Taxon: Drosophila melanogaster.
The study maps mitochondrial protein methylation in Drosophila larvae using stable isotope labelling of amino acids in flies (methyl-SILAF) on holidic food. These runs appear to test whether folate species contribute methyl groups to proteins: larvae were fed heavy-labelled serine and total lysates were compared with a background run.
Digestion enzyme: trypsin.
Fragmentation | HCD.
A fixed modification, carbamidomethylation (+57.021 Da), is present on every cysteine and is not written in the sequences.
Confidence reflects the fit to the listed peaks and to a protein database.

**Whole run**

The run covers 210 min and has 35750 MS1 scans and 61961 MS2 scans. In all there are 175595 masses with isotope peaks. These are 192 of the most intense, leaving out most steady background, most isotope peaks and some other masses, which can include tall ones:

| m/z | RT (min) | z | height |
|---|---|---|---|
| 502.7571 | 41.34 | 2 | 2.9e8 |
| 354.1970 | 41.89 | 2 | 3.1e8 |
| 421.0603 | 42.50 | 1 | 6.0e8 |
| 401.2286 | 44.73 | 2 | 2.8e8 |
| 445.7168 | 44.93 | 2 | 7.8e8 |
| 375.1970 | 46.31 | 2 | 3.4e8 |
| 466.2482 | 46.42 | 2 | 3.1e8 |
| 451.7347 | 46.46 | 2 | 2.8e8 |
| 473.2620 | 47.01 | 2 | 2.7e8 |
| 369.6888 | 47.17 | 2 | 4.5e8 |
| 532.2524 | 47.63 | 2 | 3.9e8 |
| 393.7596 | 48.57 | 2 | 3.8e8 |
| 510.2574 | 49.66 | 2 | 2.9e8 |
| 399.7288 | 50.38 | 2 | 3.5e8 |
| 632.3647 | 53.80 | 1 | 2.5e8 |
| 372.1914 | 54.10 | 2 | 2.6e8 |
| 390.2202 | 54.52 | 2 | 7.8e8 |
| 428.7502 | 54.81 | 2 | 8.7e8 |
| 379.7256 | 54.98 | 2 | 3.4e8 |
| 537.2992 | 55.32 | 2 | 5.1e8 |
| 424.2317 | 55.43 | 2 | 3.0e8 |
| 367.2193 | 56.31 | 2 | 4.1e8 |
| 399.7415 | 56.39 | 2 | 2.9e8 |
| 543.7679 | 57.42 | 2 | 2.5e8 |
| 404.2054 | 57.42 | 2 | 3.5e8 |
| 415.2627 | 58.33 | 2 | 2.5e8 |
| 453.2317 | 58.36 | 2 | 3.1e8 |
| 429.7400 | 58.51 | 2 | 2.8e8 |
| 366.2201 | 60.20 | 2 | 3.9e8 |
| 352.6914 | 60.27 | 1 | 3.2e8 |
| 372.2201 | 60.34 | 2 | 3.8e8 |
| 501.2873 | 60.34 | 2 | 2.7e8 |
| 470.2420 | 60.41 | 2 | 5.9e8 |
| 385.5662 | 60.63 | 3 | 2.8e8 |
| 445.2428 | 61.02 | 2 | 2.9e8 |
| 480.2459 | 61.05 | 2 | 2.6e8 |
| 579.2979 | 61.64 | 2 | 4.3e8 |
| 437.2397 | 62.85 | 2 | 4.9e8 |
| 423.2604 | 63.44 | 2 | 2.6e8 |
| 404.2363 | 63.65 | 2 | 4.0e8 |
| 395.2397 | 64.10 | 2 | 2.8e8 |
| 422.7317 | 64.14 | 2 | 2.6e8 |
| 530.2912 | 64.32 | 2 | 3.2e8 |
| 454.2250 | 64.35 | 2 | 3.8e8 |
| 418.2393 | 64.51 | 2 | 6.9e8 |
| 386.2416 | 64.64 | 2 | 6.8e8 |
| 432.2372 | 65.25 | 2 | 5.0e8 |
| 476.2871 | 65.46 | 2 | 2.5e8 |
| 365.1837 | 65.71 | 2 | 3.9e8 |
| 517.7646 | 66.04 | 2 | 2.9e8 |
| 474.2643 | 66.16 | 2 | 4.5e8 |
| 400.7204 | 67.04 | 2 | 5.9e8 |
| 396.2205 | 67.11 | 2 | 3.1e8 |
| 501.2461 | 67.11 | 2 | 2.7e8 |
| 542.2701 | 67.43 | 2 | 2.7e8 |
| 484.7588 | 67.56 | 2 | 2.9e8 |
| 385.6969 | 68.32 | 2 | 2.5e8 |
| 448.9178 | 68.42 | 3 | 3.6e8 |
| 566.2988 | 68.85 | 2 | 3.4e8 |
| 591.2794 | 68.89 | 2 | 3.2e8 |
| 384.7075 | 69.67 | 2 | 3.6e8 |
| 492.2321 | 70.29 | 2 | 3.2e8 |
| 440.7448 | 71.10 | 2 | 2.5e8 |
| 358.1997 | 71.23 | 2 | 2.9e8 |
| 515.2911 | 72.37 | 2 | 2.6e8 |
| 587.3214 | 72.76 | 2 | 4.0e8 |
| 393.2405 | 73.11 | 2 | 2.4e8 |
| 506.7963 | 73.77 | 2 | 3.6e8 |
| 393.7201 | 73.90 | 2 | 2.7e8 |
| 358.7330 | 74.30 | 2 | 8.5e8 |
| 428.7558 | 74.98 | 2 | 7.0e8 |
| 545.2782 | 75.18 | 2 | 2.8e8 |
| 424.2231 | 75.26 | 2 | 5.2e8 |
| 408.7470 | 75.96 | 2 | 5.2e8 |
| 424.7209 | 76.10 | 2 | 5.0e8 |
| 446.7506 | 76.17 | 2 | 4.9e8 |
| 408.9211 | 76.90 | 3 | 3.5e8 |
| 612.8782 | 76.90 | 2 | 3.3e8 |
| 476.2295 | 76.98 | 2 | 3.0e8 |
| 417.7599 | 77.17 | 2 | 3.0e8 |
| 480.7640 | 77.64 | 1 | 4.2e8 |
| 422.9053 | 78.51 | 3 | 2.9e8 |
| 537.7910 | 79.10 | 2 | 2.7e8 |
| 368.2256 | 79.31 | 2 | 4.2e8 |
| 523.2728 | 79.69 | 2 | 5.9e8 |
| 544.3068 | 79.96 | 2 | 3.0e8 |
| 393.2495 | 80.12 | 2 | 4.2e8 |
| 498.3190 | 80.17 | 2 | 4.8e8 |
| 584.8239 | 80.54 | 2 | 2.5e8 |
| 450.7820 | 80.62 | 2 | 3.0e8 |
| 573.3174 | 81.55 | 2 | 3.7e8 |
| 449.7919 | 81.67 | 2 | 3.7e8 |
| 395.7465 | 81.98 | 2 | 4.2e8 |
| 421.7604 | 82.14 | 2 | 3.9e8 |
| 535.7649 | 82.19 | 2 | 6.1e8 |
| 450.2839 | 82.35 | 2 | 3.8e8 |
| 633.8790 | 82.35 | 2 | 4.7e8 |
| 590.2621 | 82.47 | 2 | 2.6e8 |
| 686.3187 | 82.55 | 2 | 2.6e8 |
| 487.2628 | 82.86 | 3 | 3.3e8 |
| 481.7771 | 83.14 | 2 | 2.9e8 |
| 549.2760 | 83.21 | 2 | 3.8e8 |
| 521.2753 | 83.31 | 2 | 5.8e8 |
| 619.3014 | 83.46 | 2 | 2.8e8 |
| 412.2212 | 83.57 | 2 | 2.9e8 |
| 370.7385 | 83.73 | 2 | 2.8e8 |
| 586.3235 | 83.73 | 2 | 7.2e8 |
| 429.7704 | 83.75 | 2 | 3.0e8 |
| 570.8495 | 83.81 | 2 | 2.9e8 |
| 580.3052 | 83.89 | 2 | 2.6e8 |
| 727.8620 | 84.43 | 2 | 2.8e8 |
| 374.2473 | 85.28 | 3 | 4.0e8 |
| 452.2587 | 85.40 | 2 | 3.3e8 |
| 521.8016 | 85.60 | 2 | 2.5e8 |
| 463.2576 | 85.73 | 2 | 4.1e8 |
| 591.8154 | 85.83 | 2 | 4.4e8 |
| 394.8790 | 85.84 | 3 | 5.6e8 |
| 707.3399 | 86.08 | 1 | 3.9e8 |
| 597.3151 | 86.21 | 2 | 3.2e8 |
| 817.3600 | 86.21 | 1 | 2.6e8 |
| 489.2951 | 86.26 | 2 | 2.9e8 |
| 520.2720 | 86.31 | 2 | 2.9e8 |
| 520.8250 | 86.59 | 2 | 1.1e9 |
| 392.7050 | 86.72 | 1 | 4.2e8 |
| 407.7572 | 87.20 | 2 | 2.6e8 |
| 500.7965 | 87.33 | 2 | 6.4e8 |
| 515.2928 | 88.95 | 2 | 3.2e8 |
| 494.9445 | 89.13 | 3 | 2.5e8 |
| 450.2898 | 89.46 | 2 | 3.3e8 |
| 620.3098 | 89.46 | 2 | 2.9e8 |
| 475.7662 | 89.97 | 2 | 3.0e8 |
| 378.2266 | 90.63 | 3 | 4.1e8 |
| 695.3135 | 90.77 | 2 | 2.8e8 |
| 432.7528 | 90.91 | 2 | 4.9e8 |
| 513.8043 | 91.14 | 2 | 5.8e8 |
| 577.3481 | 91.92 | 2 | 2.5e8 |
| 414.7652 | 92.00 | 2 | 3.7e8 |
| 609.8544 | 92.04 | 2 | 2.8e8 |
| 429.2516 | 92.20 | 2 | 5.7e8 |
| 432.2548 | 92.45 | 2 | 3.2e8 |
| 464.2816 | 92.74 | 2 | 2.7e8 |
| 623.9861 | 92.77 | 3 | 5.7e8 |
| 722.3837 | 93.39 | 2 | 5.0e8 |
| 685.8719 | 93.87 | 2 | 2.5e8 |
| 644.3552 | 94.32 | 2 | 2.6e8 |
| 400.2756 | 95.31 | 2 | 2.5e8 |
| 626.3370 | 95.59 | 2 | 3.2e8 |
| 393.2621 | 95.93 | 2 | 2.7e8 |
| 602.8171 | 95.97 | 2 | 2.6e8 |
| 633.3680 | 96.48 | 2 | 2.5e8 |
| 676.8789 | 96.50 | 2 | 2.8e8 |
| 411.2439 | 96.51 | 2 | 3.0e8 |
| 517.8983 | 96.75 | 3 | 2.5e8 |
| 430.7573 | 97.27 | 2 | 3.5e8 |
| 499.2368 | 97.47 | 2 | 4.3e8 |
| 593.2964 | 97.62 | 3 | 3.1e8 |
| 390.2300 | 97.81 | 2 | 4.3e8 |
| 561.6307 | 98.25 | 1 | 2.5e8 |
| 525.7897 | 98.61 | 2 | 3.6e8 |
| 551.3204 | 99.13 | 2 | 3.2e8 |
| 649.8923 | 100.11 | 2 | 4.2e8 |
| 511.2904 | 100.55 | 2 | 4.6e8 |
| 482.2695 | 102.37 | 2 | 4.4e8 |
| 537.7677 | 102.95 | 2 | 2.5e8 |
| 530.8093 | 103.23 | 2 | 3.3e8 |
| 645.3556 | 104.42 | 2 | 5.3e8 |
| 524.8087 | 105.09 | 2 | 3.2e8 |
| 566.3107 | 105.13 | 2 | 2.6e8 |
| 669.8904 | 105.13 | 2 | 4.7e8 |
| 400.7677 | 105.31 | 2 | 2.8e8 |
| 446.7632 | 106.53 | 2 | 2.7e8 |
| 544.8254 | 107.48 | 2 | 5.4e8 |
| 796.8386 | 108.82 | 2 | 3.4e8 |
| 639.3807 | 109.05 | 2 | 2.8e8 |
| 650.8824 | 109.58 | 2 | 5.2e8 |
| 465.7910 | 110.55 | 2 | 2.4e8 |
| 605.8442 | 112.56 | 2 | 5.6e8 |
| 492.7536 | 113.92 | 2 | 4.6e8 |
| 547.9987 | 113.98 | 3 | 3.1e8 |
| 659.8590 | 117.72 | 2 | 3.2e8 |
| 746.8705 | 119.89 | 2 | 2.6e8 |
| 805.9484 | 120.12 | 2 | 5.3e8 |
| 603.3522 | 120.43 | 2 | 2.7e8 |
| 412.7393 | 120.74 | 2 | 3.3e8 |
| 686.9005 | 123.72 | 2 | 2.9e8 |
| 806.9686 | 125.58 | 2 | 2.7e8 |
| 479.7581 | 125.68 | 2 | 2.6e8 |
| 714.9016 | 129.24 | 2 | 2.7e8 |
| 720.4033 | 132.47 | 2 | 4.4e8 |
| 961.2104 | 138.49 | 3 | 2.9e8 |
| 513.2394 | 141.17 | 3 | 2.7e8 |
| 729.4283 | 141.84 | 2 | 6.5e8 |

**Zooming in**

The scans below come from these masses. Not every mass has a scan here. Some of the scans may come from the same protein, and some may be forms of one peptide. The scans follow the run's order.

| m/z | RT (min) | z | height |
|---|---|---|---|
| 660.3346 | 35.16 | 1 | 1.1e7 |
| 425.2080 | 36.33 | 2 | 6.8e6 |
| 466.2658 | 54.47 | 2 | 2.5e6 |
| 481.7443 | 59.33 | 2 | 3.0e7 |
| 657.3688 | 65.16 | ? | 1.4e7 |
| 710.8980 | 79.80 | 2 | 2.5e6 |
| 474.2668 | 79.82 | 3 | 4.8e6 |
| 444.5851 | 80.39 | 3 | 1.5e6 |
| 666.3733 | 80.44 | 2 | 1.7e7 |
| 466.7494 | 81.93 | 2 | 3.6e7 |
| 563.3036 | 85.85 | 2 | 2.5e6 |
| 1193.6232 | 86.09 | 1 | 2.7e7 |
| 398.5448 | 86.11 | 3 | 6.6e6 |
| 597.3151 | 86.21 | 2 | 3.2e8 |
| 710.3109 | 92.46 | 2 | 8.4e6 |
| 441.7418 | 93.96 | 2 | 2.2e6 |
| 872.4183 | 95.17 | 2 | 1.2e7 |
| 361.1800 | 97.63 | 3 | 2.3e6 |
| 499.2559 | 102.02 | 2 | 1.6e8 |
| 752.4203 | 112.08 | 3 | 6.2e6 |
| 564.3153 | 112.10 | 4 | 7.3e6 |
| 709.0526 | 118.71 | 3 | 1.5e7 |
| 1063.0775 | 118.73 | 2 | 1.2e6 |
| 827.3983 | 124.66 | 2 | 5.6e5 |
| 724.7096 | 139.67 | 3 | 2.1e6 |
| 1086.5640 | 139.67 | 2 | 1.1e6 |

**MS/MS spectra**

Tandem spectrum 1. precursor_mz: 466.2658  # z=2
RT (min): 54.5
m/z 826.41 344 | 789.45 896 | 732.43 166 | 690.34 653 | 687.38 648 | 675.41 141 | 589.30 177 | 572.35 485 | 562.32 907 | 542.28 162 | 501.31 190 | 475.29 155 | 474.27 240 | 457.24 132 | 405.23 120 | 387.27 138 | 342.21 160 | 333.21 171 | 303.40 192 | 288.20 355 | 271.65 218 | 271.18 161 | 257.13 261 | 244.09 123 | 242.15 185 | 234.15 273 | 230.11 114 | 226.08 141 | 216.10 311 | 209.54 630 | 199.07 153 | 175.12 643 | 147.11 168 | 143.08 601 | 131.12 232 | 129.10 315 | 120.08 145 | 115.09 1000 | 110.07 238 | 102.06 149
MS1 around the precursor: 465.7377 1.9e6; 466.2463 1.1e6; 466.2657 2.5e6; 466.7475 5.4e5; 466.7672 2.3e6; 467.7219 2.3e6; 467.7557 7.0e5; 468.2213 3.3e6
Potential peptides:
- AAGGISAAVSK | confident
From: ADP,ATP carrier protein (sesB, Q26365)
Ion assignments:
115.09  a2
129.10  y1-H2O
143.08  b2
147.11  y1
230.11  int. SAA
234.15  y2
242.15  int. AAV
257.13  b4
333.21  y3
457.24  b6
475.29  y5
562.32  y6
675.41  y7
732.43  y8
789.45  y9

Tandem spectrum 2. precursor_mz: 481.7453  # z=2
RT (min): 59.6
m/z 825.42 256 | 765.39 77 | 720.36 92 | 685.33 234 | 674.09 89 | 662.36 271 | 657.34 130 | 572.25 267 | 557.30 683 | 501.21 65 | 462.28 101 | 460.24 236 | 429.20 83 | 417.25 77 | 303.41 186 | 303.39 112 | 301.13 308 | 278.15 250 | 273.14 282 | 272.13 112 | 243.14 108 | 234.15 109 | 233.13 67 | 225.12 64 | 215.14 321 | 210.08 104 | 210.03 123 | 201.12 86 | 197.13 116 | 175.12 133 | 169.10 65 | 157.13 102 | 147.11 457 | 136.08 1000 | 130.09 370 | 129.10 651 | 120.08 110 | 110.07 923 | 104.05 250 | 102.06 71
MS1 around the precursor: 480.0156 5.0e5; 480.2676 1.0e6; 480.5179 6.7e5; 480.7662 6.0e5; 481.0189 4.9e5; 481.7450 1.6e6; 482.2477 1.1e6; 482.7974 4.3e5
Potential peptides:
- HYAEALMK | confident
From: Sulfide:quinone oxidoreductase, mitochondrial (Sqor, Q9VZF6)
Ion assignments:
102.06  imm(E)
104.05  imm(M)
110.07  imm(H)
129.10  y1-H2O
130.09  y1-NH3
136.08  imm(Y)
147.11  y1
272.13  int. AEA
273.14  a2
278.15  y2
301.13  b2
462.28  y4
501.21  b4
572.25  b5
657.34  a6
662.36  y6
685.33  b6
825.42  y7

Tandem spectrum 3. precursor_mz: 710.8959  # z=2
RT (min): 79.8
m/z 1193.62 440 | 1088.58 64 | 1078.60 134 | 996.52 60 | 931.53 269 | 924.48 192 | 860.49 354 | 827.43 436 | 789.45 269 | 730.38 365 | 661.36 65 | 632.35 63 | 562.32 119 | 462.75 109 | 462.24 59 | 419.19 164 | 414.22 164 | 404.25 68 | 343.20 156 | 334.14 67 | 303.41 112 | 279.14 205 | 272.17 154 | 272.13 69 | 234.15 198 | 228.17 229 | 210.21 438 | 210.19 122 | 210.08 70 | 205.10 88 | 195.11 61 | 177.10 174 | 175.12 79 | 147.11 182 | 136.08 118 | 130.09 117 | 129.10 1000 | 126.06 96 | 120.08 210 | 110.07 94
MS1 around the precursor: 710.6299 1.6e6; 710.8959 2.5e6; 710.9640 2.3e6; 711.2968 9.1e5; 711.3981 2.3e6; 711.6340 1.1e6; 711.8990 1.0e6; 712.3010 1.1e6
Compared with scan 1, the neutral mass is about 489.26 Da heavier. Shared peaks include scan 1's y1, y2, y6 and y9. Moved by the same mass: scan 1's b2 to 632.35 (b6 here).
Potential peptides:
- VKDFAAGGISAAVSK | confident
From: ADP,ATP carrier protein (sesB, Q26365)
Ion assignments:
120.08  imm(F)
129.10  y1-H2O
130.09  y1-NH3
147.11  y1
228.17  b2
234.15  y2
334.14  int. DFA
343.20  b3
404.25  y4
462.24  int. KDFA
562.32  y6
632.35  b6
661.36  y14^2
789.45  y9
860.49  y10
931.53  y11
1078.60  y12
1088.58  b12
1193.62  y13

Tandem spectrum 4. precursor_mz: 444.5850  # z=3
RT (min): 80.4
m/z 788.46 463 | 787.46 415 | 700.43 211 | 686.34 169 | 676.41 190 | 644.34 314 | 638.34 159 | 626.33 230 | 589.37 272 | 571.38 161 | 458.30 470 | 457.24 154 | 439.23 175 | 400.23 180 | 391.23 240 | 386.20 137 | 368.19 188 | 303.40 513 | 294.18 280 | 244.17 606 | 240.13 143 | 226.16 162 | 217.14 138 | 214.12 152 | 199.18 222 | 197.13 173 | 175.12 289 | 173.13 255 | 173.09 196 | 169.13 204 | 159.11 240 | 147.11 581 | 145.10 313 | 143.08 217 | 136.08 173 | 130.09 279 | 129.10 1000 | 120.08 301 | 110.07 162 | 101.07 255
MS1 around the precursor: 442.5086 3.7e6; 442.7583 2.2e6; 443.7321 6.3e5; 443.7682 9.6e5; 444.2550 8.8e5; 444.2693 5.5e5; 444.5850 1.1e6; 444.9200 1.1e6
Potential peptides:
- TAAAAAAQSPVVFK | confident
From: Sulfide:quinone oxidoreductase, mitochondrial (Sqor, Q9VZF6)
Ion assignments:
101.07  imm(Q)
120.08  imm(F)
129.10  y1-H2O
130.09  y1-NH3
145.10  a2
147.11  y1
173.09  b2
197.13  y3^2
214.12  int. AAA
294.18  y2
368.19  b5-H2O
386.20  b5
439.23  b6-H2O
457.24  b6
589.37  y5
676.41  y6

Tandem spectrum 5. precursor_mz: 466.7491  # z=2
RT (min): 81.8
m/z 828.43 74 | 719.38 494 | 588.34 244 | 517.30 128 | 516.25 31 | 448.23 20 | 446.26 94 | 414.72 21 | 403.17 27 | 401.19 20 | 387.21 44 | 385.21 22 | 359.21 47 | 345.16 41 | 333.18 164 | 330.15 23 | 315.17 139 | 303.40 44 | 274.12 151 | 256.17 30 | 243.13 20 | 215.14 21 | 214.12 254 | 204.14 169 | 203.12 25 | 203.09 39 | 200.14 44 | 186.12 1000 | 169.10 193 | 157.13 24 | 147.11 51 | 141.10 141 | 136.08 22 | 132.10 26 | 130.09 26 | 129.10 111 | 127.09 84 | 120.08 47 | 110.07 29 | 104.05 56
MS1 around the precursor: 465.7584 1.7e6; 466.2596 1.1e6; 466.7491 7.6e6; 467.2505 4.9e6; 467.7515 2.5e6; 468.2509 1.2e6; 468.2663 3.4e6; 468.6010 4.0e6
Potential peptides:
- NVMAAIEGK | confident
From: Sulfide:quinone oxidoreductase, mitochondrial (Sqor, Q9VZF6)
Ion assignments:
104.05  imm(M)
129.10  y1-H2O
130.09  y1-NH3
147.11  y1
186.12  a2
203.09  int. MA
204.14  y2
214.12  b2
215.14  int. IE-CO
243.13  int. IE
256.17  int. AAI
274.12  int. MAA
315.17  y3-H2O
333.18  y3
345.16  b3
385.21  int. AAIE
387.21  int. MAAI
446.26  y4
517.30  y5
588.34  y6
719.38  y7

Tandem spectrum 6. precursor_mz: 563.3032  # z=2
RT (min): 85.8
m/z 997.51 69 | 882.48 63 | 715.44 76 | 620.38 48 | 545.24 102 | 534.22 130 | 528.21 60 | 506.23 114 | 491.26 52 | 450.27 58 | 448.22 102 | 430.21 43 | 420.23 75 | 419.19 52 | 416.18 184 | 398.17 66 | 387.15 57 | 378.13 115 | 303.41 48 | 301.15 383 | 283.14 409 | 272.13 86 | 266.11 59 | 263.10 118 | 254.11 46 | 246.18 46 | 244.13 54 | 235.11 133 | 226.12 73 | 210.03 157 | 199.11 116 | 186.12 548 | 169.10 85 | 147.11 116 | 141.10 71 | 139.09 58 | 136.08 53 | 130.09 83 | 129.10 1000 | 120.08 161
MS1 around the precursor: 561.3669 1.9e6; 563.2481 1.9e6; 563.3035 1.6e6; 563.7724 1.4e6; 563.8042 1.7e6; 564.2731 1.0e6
Potential peptides:
- KDFDAVGFVK | confident
From: ADP,ATP carrier protein (sesB, Q26365)
Ion assignments:
120.08  imm(F)
129.10  y1-H2O
130.09  y1-NH3
147.11  y1
226.12  b2-H2O
244.13  b2
246.18  y2
450.27  y4
506.23  b4
620.38  y6
882.48  y8
997.51  y9

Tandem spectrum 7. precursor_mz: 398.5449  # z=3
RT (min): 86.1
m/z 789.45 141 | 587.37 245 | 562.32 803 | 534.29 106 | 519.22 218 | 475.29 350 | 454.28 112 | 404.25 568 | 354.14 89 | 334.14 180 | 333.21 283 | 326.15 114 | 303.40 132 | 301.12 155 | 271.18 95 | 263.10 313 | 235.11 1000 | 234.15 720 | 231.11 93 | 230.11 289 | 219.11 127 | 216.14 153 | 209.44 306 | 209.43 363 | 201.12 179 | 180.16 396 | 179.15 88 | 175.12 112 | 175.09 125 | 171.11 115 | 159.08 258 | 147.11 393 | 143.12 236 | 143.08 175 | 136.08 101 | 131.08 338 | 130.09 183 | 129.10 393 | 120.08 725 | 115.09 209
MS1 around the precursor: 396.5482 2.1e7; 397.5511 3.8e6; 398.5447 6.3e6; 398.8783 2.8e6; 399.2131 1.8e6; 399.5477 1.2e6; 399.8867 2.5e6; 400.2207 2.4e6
Relative to scan 3, the neutral mass is about 227.16 Da lighter. Recurring here: that scan's y1, y2, y4, y6 and y9.
Potential peptides:
- DFAAGGISAAVSK | confident
From: ADP,ATP carrier protein (sesB, Q26365)
Ion assignments:
115.09  int. AA-CO
120.08  imm(F)
129.10  y1-H2O
130.09  y1-NH3
131.08  int. SA-CO
143.08  int. AA
143.12  int. GI-CO
147.11  y1
159.08  int. SA
171.11  int. GI
201.12  int. IS
216.14  y2-H2O
219.11  int. FA
230.11  int. SAA
234.15  y2
235.11  a2
263.10  b2
333.21  y3
334.14  b3
404.25  y4
475.29  y5
519.22  b6
562.32  y6
789.45  y9

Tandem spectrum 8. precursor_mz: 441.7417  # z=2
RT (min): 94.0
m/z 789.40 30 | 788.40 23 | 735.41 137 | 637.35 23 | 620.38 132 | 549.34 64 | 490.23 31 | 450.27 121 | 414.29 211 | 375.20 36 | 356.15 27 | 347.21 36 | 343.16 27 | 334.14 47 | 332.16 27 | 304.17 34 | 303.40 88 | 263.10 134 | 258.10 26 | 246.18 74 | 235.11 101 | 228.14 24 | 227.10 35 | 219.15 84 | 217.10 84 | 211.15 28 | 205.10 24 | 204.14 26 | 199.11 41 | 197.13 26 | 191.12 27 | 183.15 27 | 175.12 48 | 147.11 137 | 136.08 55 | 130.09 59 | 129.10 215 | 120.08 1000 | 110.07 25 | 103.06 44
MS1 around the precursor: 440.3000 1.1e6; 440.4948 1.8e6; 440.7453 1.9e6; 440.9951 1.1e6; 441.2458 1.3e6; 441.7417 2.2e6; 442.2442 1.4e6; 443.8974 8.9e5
Against scan 6, this peptide measures about 243.12 Da lighter. Shared peaks include scan 6's y1, y2, y4 and y6. Shifted by that mass: scan 6's b4 to 263.10 (b2 here).
Potential peptides:
- FDAVGFVK | confident
From: ADP,ATP carrier protein (sesB, Q26365)
Ion assignments:
120.08  imm(F)
129.10  y1-H2O
130.09  y1-NH3
147.11  y1
205.10  int. GF
228.14  int. AVG
235.11  a2
246.18  y2
263.10  b2
304.17  int. VGF
334.14  b3
343.16  int. DAVG
375.20  int. AVGF
450.27  y4
490.23  b5
549.34  y5
620.38  y6
735.41  y7

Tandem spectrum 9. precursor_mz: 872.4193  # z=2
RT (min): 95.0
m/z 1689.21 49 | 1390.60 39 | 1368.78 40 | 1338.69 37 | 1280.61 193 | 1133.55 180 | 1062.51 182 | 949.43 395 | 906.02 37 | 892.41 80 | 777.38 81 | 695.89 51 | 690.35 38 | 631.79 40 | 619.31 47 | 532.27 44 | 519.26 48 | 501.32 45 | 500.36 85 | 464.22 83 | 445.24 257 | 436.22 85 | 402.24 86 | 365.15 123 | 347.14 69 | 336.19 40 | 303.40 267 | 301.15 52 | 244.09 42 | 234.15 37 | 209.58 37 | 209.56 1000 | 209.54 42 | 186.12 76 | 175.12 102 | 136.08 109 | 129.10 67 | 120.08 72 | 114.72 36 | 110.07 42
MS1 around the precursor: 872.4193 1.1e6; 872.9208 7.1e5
Potential peptides:
- YSNVFAIGDSASSPNSK | confident
From: Sulfide:quinone oxidoreductase, mitochondrial (Sqor, Q9VZF6)
Ion assignments:
120.08  imm(F)
129.10  y1-H2O
136.08  imm(Y)
234.15  y2
301.15  int. SNV
347.14  b3-H2O
365.15  b3
436.22  a4
445.24  y4
464.22  b4
532.27  y5
619.31  y6
690.35  y7
777.38  y8
892.41  y9
949.43  y10
1062.51  y11
1133.55  y12
1280.61  y13

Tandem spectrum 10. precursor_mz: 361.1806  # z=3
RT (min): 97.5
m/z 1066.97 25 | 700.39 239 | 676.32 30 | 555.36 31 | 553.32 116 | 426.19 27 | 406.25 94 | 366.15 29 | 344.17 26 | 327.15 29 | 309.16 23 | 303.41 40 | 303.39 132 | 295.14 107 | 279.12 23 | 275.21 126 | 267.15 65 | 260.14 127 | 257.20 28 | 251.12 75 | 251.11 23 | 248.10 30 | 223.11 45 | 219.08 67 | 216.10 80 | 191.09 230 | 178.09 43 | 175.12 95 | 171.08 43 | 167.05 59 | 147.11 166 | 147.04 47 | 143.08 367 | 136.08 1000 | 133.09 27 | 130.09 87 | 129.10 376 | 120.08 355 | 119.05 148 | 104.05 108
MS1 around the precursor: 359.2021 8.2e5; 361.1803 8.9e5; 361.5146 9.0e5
Potential peptides:
- YSMFFMKK | confident
From: Sulfide:quinone oxidoreductase, mitochondrial (Sqor, Q9VZF6)
Ion assignments:
104.05  imm(M)
120.08  imm(F)
129.10  y1-H2O
130.09  y1-NH3
136.08  imm(Y)
147.11  y1
191.09  int. SM-CO
219.08  int. SM
223.11  a2
251.11  b2
251.12  int. MF-CO
257.20  y2-H2O
260.14  int. MK
267.15  int. FF-CO
275.21  y2
279.12  int. MF
295.14  int. FF
366.15  int. SMF
406.25  y3
426.19  int. MFF
553.32  y4
700.39  y5

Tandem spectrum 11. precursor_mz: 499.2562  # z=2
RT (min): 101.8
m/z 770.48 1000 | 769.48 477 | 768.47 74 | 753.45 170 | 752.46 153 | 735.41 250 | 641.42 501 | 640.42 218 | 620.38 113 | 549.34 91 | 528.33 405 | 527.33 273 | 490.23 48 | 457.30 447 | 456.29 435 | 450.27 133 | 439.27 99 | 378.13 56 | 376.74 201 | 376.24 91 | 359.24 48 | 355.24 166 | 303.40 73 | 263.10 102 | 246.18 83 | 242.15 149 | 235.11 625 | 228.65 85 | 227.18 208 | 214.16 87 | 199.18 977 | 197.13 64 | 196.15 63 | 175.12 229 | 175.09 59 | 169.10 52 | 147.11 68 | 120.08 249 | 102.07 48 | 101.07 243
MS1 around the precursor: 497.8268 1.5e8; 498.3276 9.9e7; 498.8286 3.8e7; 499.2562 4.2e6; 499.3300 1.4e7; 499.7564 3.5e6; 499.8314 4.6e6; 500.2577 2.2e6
Relative to scan 8, the neutral mass is about 115.03 Da heavier. The peaks in common include that scan's y1, y2, y4, y5, y6 and y7. Moved by the same mass: scan 8's b2 to 378.13 (b3 here).
Potential peptides:
- DFDAVGFVK | confident
From: ADP,ATP carrier protein (sesB, Q26365)
Ion assignments:
120.08  imm(F)
147.11  y1
235.11  a2
246.18  y2
263.10  b2
378.13  b3
450.27  y4
549.34  y5
620.38  y6
735.41  y7
Probable second peptide in the scan: LIQLAPALR, charge 2, m/z 497.83; its peaks: y1 175.12, b2 227.18, b3 355.24, y3 359.24, y4 456.29, y5 527.33, y6 640.42, y7 768.47

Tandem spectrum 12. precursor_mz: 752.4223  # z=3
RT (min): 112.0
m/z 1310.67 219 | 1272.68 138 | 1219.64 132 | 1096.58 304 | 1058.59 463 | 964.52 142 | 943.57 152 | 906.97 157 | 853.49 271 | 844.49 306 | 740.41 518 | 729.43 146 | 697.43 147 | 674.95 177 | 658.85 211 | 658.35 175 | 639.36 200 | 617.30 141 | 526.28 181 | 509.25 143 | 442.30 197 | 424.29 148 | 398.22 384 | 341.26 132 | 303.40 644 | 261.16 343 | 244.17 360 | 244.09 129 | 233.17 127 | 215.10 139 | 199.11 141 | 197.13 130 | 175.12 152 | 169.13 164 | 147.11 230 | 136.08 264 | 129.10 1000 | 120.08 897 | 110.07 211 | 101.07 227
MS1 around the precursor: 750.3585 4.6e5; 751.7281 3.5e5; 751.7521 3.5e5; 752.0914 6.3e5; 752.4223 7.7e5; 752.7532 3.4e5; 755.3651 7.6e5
Potential peptides:
- KLVTPTGFVDVDQLTLQHNK picked at isotope +2 | confident
From: Sulfide:quinone oxidoreductase, mitochondrial (Sqor, Q9VZF6)
Ion assignments:
101.07  imm(Q)
110.07  imm(H)
120.08  imm(F)
129.10  y1-H2O
147.11  y1
199.11  int. TP
215.10  int. VD
244.09  int. DQ
261.16  y2
341.26  b3
398.22  y3
424.29  b4-H2O
442.30  b4
509.25  y4-NH3
526.28  y4
617.30  int. PTGFVD
639.36  y5
697.43  b7
740.41  y6
844.49  b8
853.49  y7
943.57  b9
964.52  y8-NH3
1058.59  b10
1096.58  y9
1272.68  b12
1310.67  y11

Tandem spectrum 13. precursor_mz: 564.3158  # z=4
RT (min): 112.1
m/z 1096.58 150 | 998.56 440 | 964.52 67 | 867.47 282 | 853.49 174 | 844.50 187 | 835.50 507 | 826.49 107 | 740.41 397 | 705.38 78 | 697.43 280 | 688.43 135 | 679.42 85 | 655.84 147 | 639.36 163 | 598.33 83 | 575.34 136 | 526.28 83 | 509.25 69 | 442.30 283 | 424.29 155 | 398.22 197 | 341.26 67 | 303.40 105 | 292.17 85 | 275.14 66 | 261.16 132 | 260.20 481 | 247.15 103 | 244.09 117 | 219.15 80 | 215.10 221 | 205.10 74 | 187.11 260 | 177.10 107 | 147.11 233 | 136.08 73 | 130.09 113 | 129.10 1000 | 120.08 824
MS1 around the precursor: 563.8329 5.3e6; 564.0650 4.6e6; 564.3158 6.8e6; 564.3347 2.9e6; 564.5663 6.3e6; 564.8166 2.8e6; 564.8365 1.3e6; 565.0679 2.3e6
Potential peptides:
- KLVTPTGFVDVDQLTLQHNK picked at isotope +1 | confident
From: Sulfide:quinone oxidoreductase, mitochondrial (Sqor, Q9VZF6)
Ion assignments:
120.08  imm(F)
129.10  y1-H2O
130.09  y1-NH3
147.11  y1
177.10  int. GF-CO
187.11  int. VD-CO
205.10  int. GF
215.10  int. VD
219.15  int. FV-CO
244.09  int. DQ
247.15  int. FV
261.16  y2
341.26  b3
398.22  y3
424.29  b4-H2O
442.30  b4
509.25  y4-NH3
526.28  y4
598.33  y10^2
639.36  y5
655.84  y11^2
679.42  b7-H2O
697.43  b7
705.38  y12^2
740.41  y6
826.49  b8-H2O
844.50  b8
853.49  y7
964.52  y8-NH3
1096.58  y9

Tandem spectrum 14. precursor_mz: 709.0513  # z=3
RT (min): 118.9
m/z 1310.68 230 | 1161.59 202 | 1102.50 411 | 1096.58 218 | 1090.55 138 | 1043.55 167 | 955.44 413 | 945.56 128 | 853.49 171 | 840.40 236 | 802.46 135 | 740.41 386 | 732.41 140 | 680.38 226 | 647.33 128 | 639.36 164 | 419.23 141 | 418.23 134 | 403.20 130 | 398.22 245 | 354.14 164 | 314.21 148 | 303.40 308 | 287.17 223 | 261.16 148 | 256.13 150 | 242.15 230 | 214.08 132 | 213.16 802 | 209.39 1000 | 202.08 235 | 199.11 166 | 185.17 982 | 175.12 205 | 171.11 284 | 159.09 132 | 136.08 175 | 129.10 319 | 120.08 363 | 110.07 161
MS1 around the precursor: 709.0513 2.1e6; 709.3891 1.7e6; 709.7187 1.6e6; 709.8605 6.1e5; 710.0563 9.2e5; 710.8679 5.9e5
Potential peptides:
- LVTPTGFVDVDQLTLQHNK | confident
From: Sulfide:quinone oxidoreductase, mitochondrial (Sqor, Q9VZF6)
Ion assignments:
110.07  imm(H)
120.08  imm(F)
129.10  y1-H2O
185.17  a2
213.16  b2
256.13  int. PTG
261.16  y2
314.21  b3
398.22  y3
403.20  int. PTGF
639.36  y5
647.33  y11-NH3^2
740.41  y6
853.49  y7
1096.58  y9
1310.68  y11

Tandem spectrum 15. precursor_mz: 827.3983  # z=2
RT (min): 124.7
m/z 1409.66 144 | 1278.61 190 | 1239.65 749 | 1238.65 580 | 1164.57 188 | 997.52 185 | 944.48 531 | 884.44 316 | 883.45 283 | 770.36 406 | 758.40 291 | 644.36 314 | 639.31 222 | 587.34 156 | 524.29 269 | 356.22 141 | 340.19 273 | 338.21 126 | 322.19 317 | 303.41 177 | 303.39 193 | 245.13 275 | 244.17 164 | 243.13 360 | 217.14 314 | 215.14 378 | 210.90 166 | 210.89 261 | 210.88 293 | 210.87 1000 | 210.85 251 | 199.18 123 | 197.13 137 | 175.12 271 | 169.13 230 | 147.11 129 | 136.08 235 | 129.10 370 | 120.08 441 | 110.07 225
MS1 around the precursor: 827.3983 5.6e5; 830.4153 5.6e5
Potential peptides:
- LMMNGYWNGPALMR | probable
From: Sulfide:quinone oxidoreductase, mitochondrial (Sqor, Q9VZF6)
Ion assignments:
136.08  imm(Y)
175.12  y1
217.14  a2
245.13  b2
587.34  y5
644.36  y6
758.40  y7
944.48  y8
1164.57  y10
1278.61  y11
1409.66  y12

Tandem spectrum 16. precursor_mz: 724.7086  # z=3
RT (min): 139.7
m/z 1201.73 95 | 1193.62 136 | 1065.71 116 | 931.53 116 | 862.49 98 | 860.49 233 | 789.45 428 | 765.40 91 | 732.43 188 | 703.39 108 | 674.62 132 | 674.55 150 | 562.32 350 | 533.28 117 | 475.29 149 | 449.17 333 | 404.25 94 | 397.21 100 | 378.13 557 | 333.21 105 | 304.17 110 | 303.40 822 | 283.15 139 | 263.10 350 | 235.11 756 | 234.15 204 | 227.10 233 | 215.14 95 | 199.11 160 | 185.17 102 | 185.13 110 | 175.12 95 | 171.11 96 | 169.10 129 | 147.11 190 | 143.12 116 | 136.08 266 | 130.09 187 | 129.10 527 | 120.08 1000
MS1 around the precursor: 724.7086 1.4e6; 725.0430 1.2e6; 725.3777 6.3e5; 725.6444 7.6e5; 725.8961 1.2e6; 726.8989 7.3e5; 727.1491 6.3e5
Against scan 3, this peptide measures about 751.33 Da heavier. Recurring here: scan 3's y1, y2, y4, y6, y9, y10, y11 and y13.
Potential peptides:
- DFDAVGFVKDFAAGGISAAVSK | confident
From: ADP,ATP carrier protein (sesB, Q26365)
Ion assignments:
120.08  imm(F)
129.10  y1-H2O
130.09  y1-NH3
143.12  int. AV-CO
147.11  y1
171.11  int. AV
234.15  y2
235.11  a2
263.10  b2
304.17  int. VGF
333.21  y3
378.13  b3
404.25  y4
449.17  b4
475.29  y5
562.32  y6
732.43  y8
789.45  y9
860.49  y10
931.53  y11
1193.62  y13

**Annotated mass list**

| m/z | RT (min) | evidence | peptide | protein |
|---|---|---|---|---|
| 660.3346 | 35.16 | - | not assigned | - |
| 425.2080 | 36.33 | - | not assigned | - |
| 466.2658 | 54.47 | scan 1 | AAGGISAAVSK | sesB |
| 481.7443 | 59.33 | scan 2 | HYAEALMK | Sqor |
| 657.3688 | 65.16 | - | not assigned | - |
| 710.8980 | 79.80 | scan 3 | VKDFAAGGISAAVSK | sesB |
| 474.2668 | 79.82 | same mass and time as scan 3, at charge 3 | VKDFAAGGISAAVSK | sesB |
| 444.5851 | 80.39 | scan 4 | TAAAAAAQSPVVFK | Sqor |
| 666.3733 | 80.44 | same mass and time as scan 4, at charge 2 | TAAAAAAQSPVVFK | Sqor |
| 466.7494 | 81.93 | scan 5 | NVMAAIEGK | Sqor |
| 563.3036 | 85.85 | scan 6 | KDFDAVGFVK | sesB |
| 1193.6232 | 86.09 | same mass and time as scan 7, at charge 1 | DFAAGGISAAVSK | sesB |
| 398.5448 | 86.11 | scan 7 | DFAAGGISAAVSK | sesB |
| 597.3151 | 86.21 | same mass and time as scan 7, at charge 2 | DFAAGGISAAVSK | sesB |
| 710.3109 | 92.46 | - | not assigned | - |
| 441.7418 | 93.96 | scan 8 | FDAVGFVK | sesB |
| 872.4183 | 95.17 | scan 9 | YSNVFAIGDSASSPNSK | Sqor |
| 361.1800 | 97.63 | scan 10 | YSMFFMKK | Sqor |
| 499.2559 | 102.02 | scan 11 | DFDAVGFVK | sesB |
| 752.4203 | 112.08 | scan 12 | KLVTPTGFVDVDQLTLQHNK picked at isotope +2 | Sqor |
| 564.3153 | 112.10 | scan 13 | KLVTPTGFVDVDQLTLQHNK picked at isotope +1 | Sqor |
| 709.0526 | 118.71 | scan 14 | LVTPTGFVDVDQLTLQHNK | Sqor |
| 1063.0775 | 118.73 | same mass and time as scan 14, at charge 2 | LVTPTGFVDVDQLTLQHNK | Sqor |
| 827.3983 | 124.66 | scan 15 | LMMNGYWNGPALMR | Sqor |
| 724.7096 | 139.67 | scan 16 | DFDAVGFVKDFAAGGISAAVSK | sesB |
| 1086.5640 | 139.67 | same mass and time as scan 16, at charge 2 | DFDAVGFVKDFAAGGISAAVSK | sesB |

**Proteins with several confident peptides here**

- Scans 1, 3, 6, 7, 8, 11 and 16: 7 peptides of ADP,ATP carrier protein (sesB, Q26365). These scans cover residues 16-38 of its 312 residues.
- Scans 2, 4, 5, 9, 10, 12, 13, 14 and 15: 8 peptides of Sulfide:quinone oxidoreductase, mitochondrial (Sqor, Q9VZF6). These scans cover residues 243-250, 311-370, 415-422 and 432-445 of its 457 residues.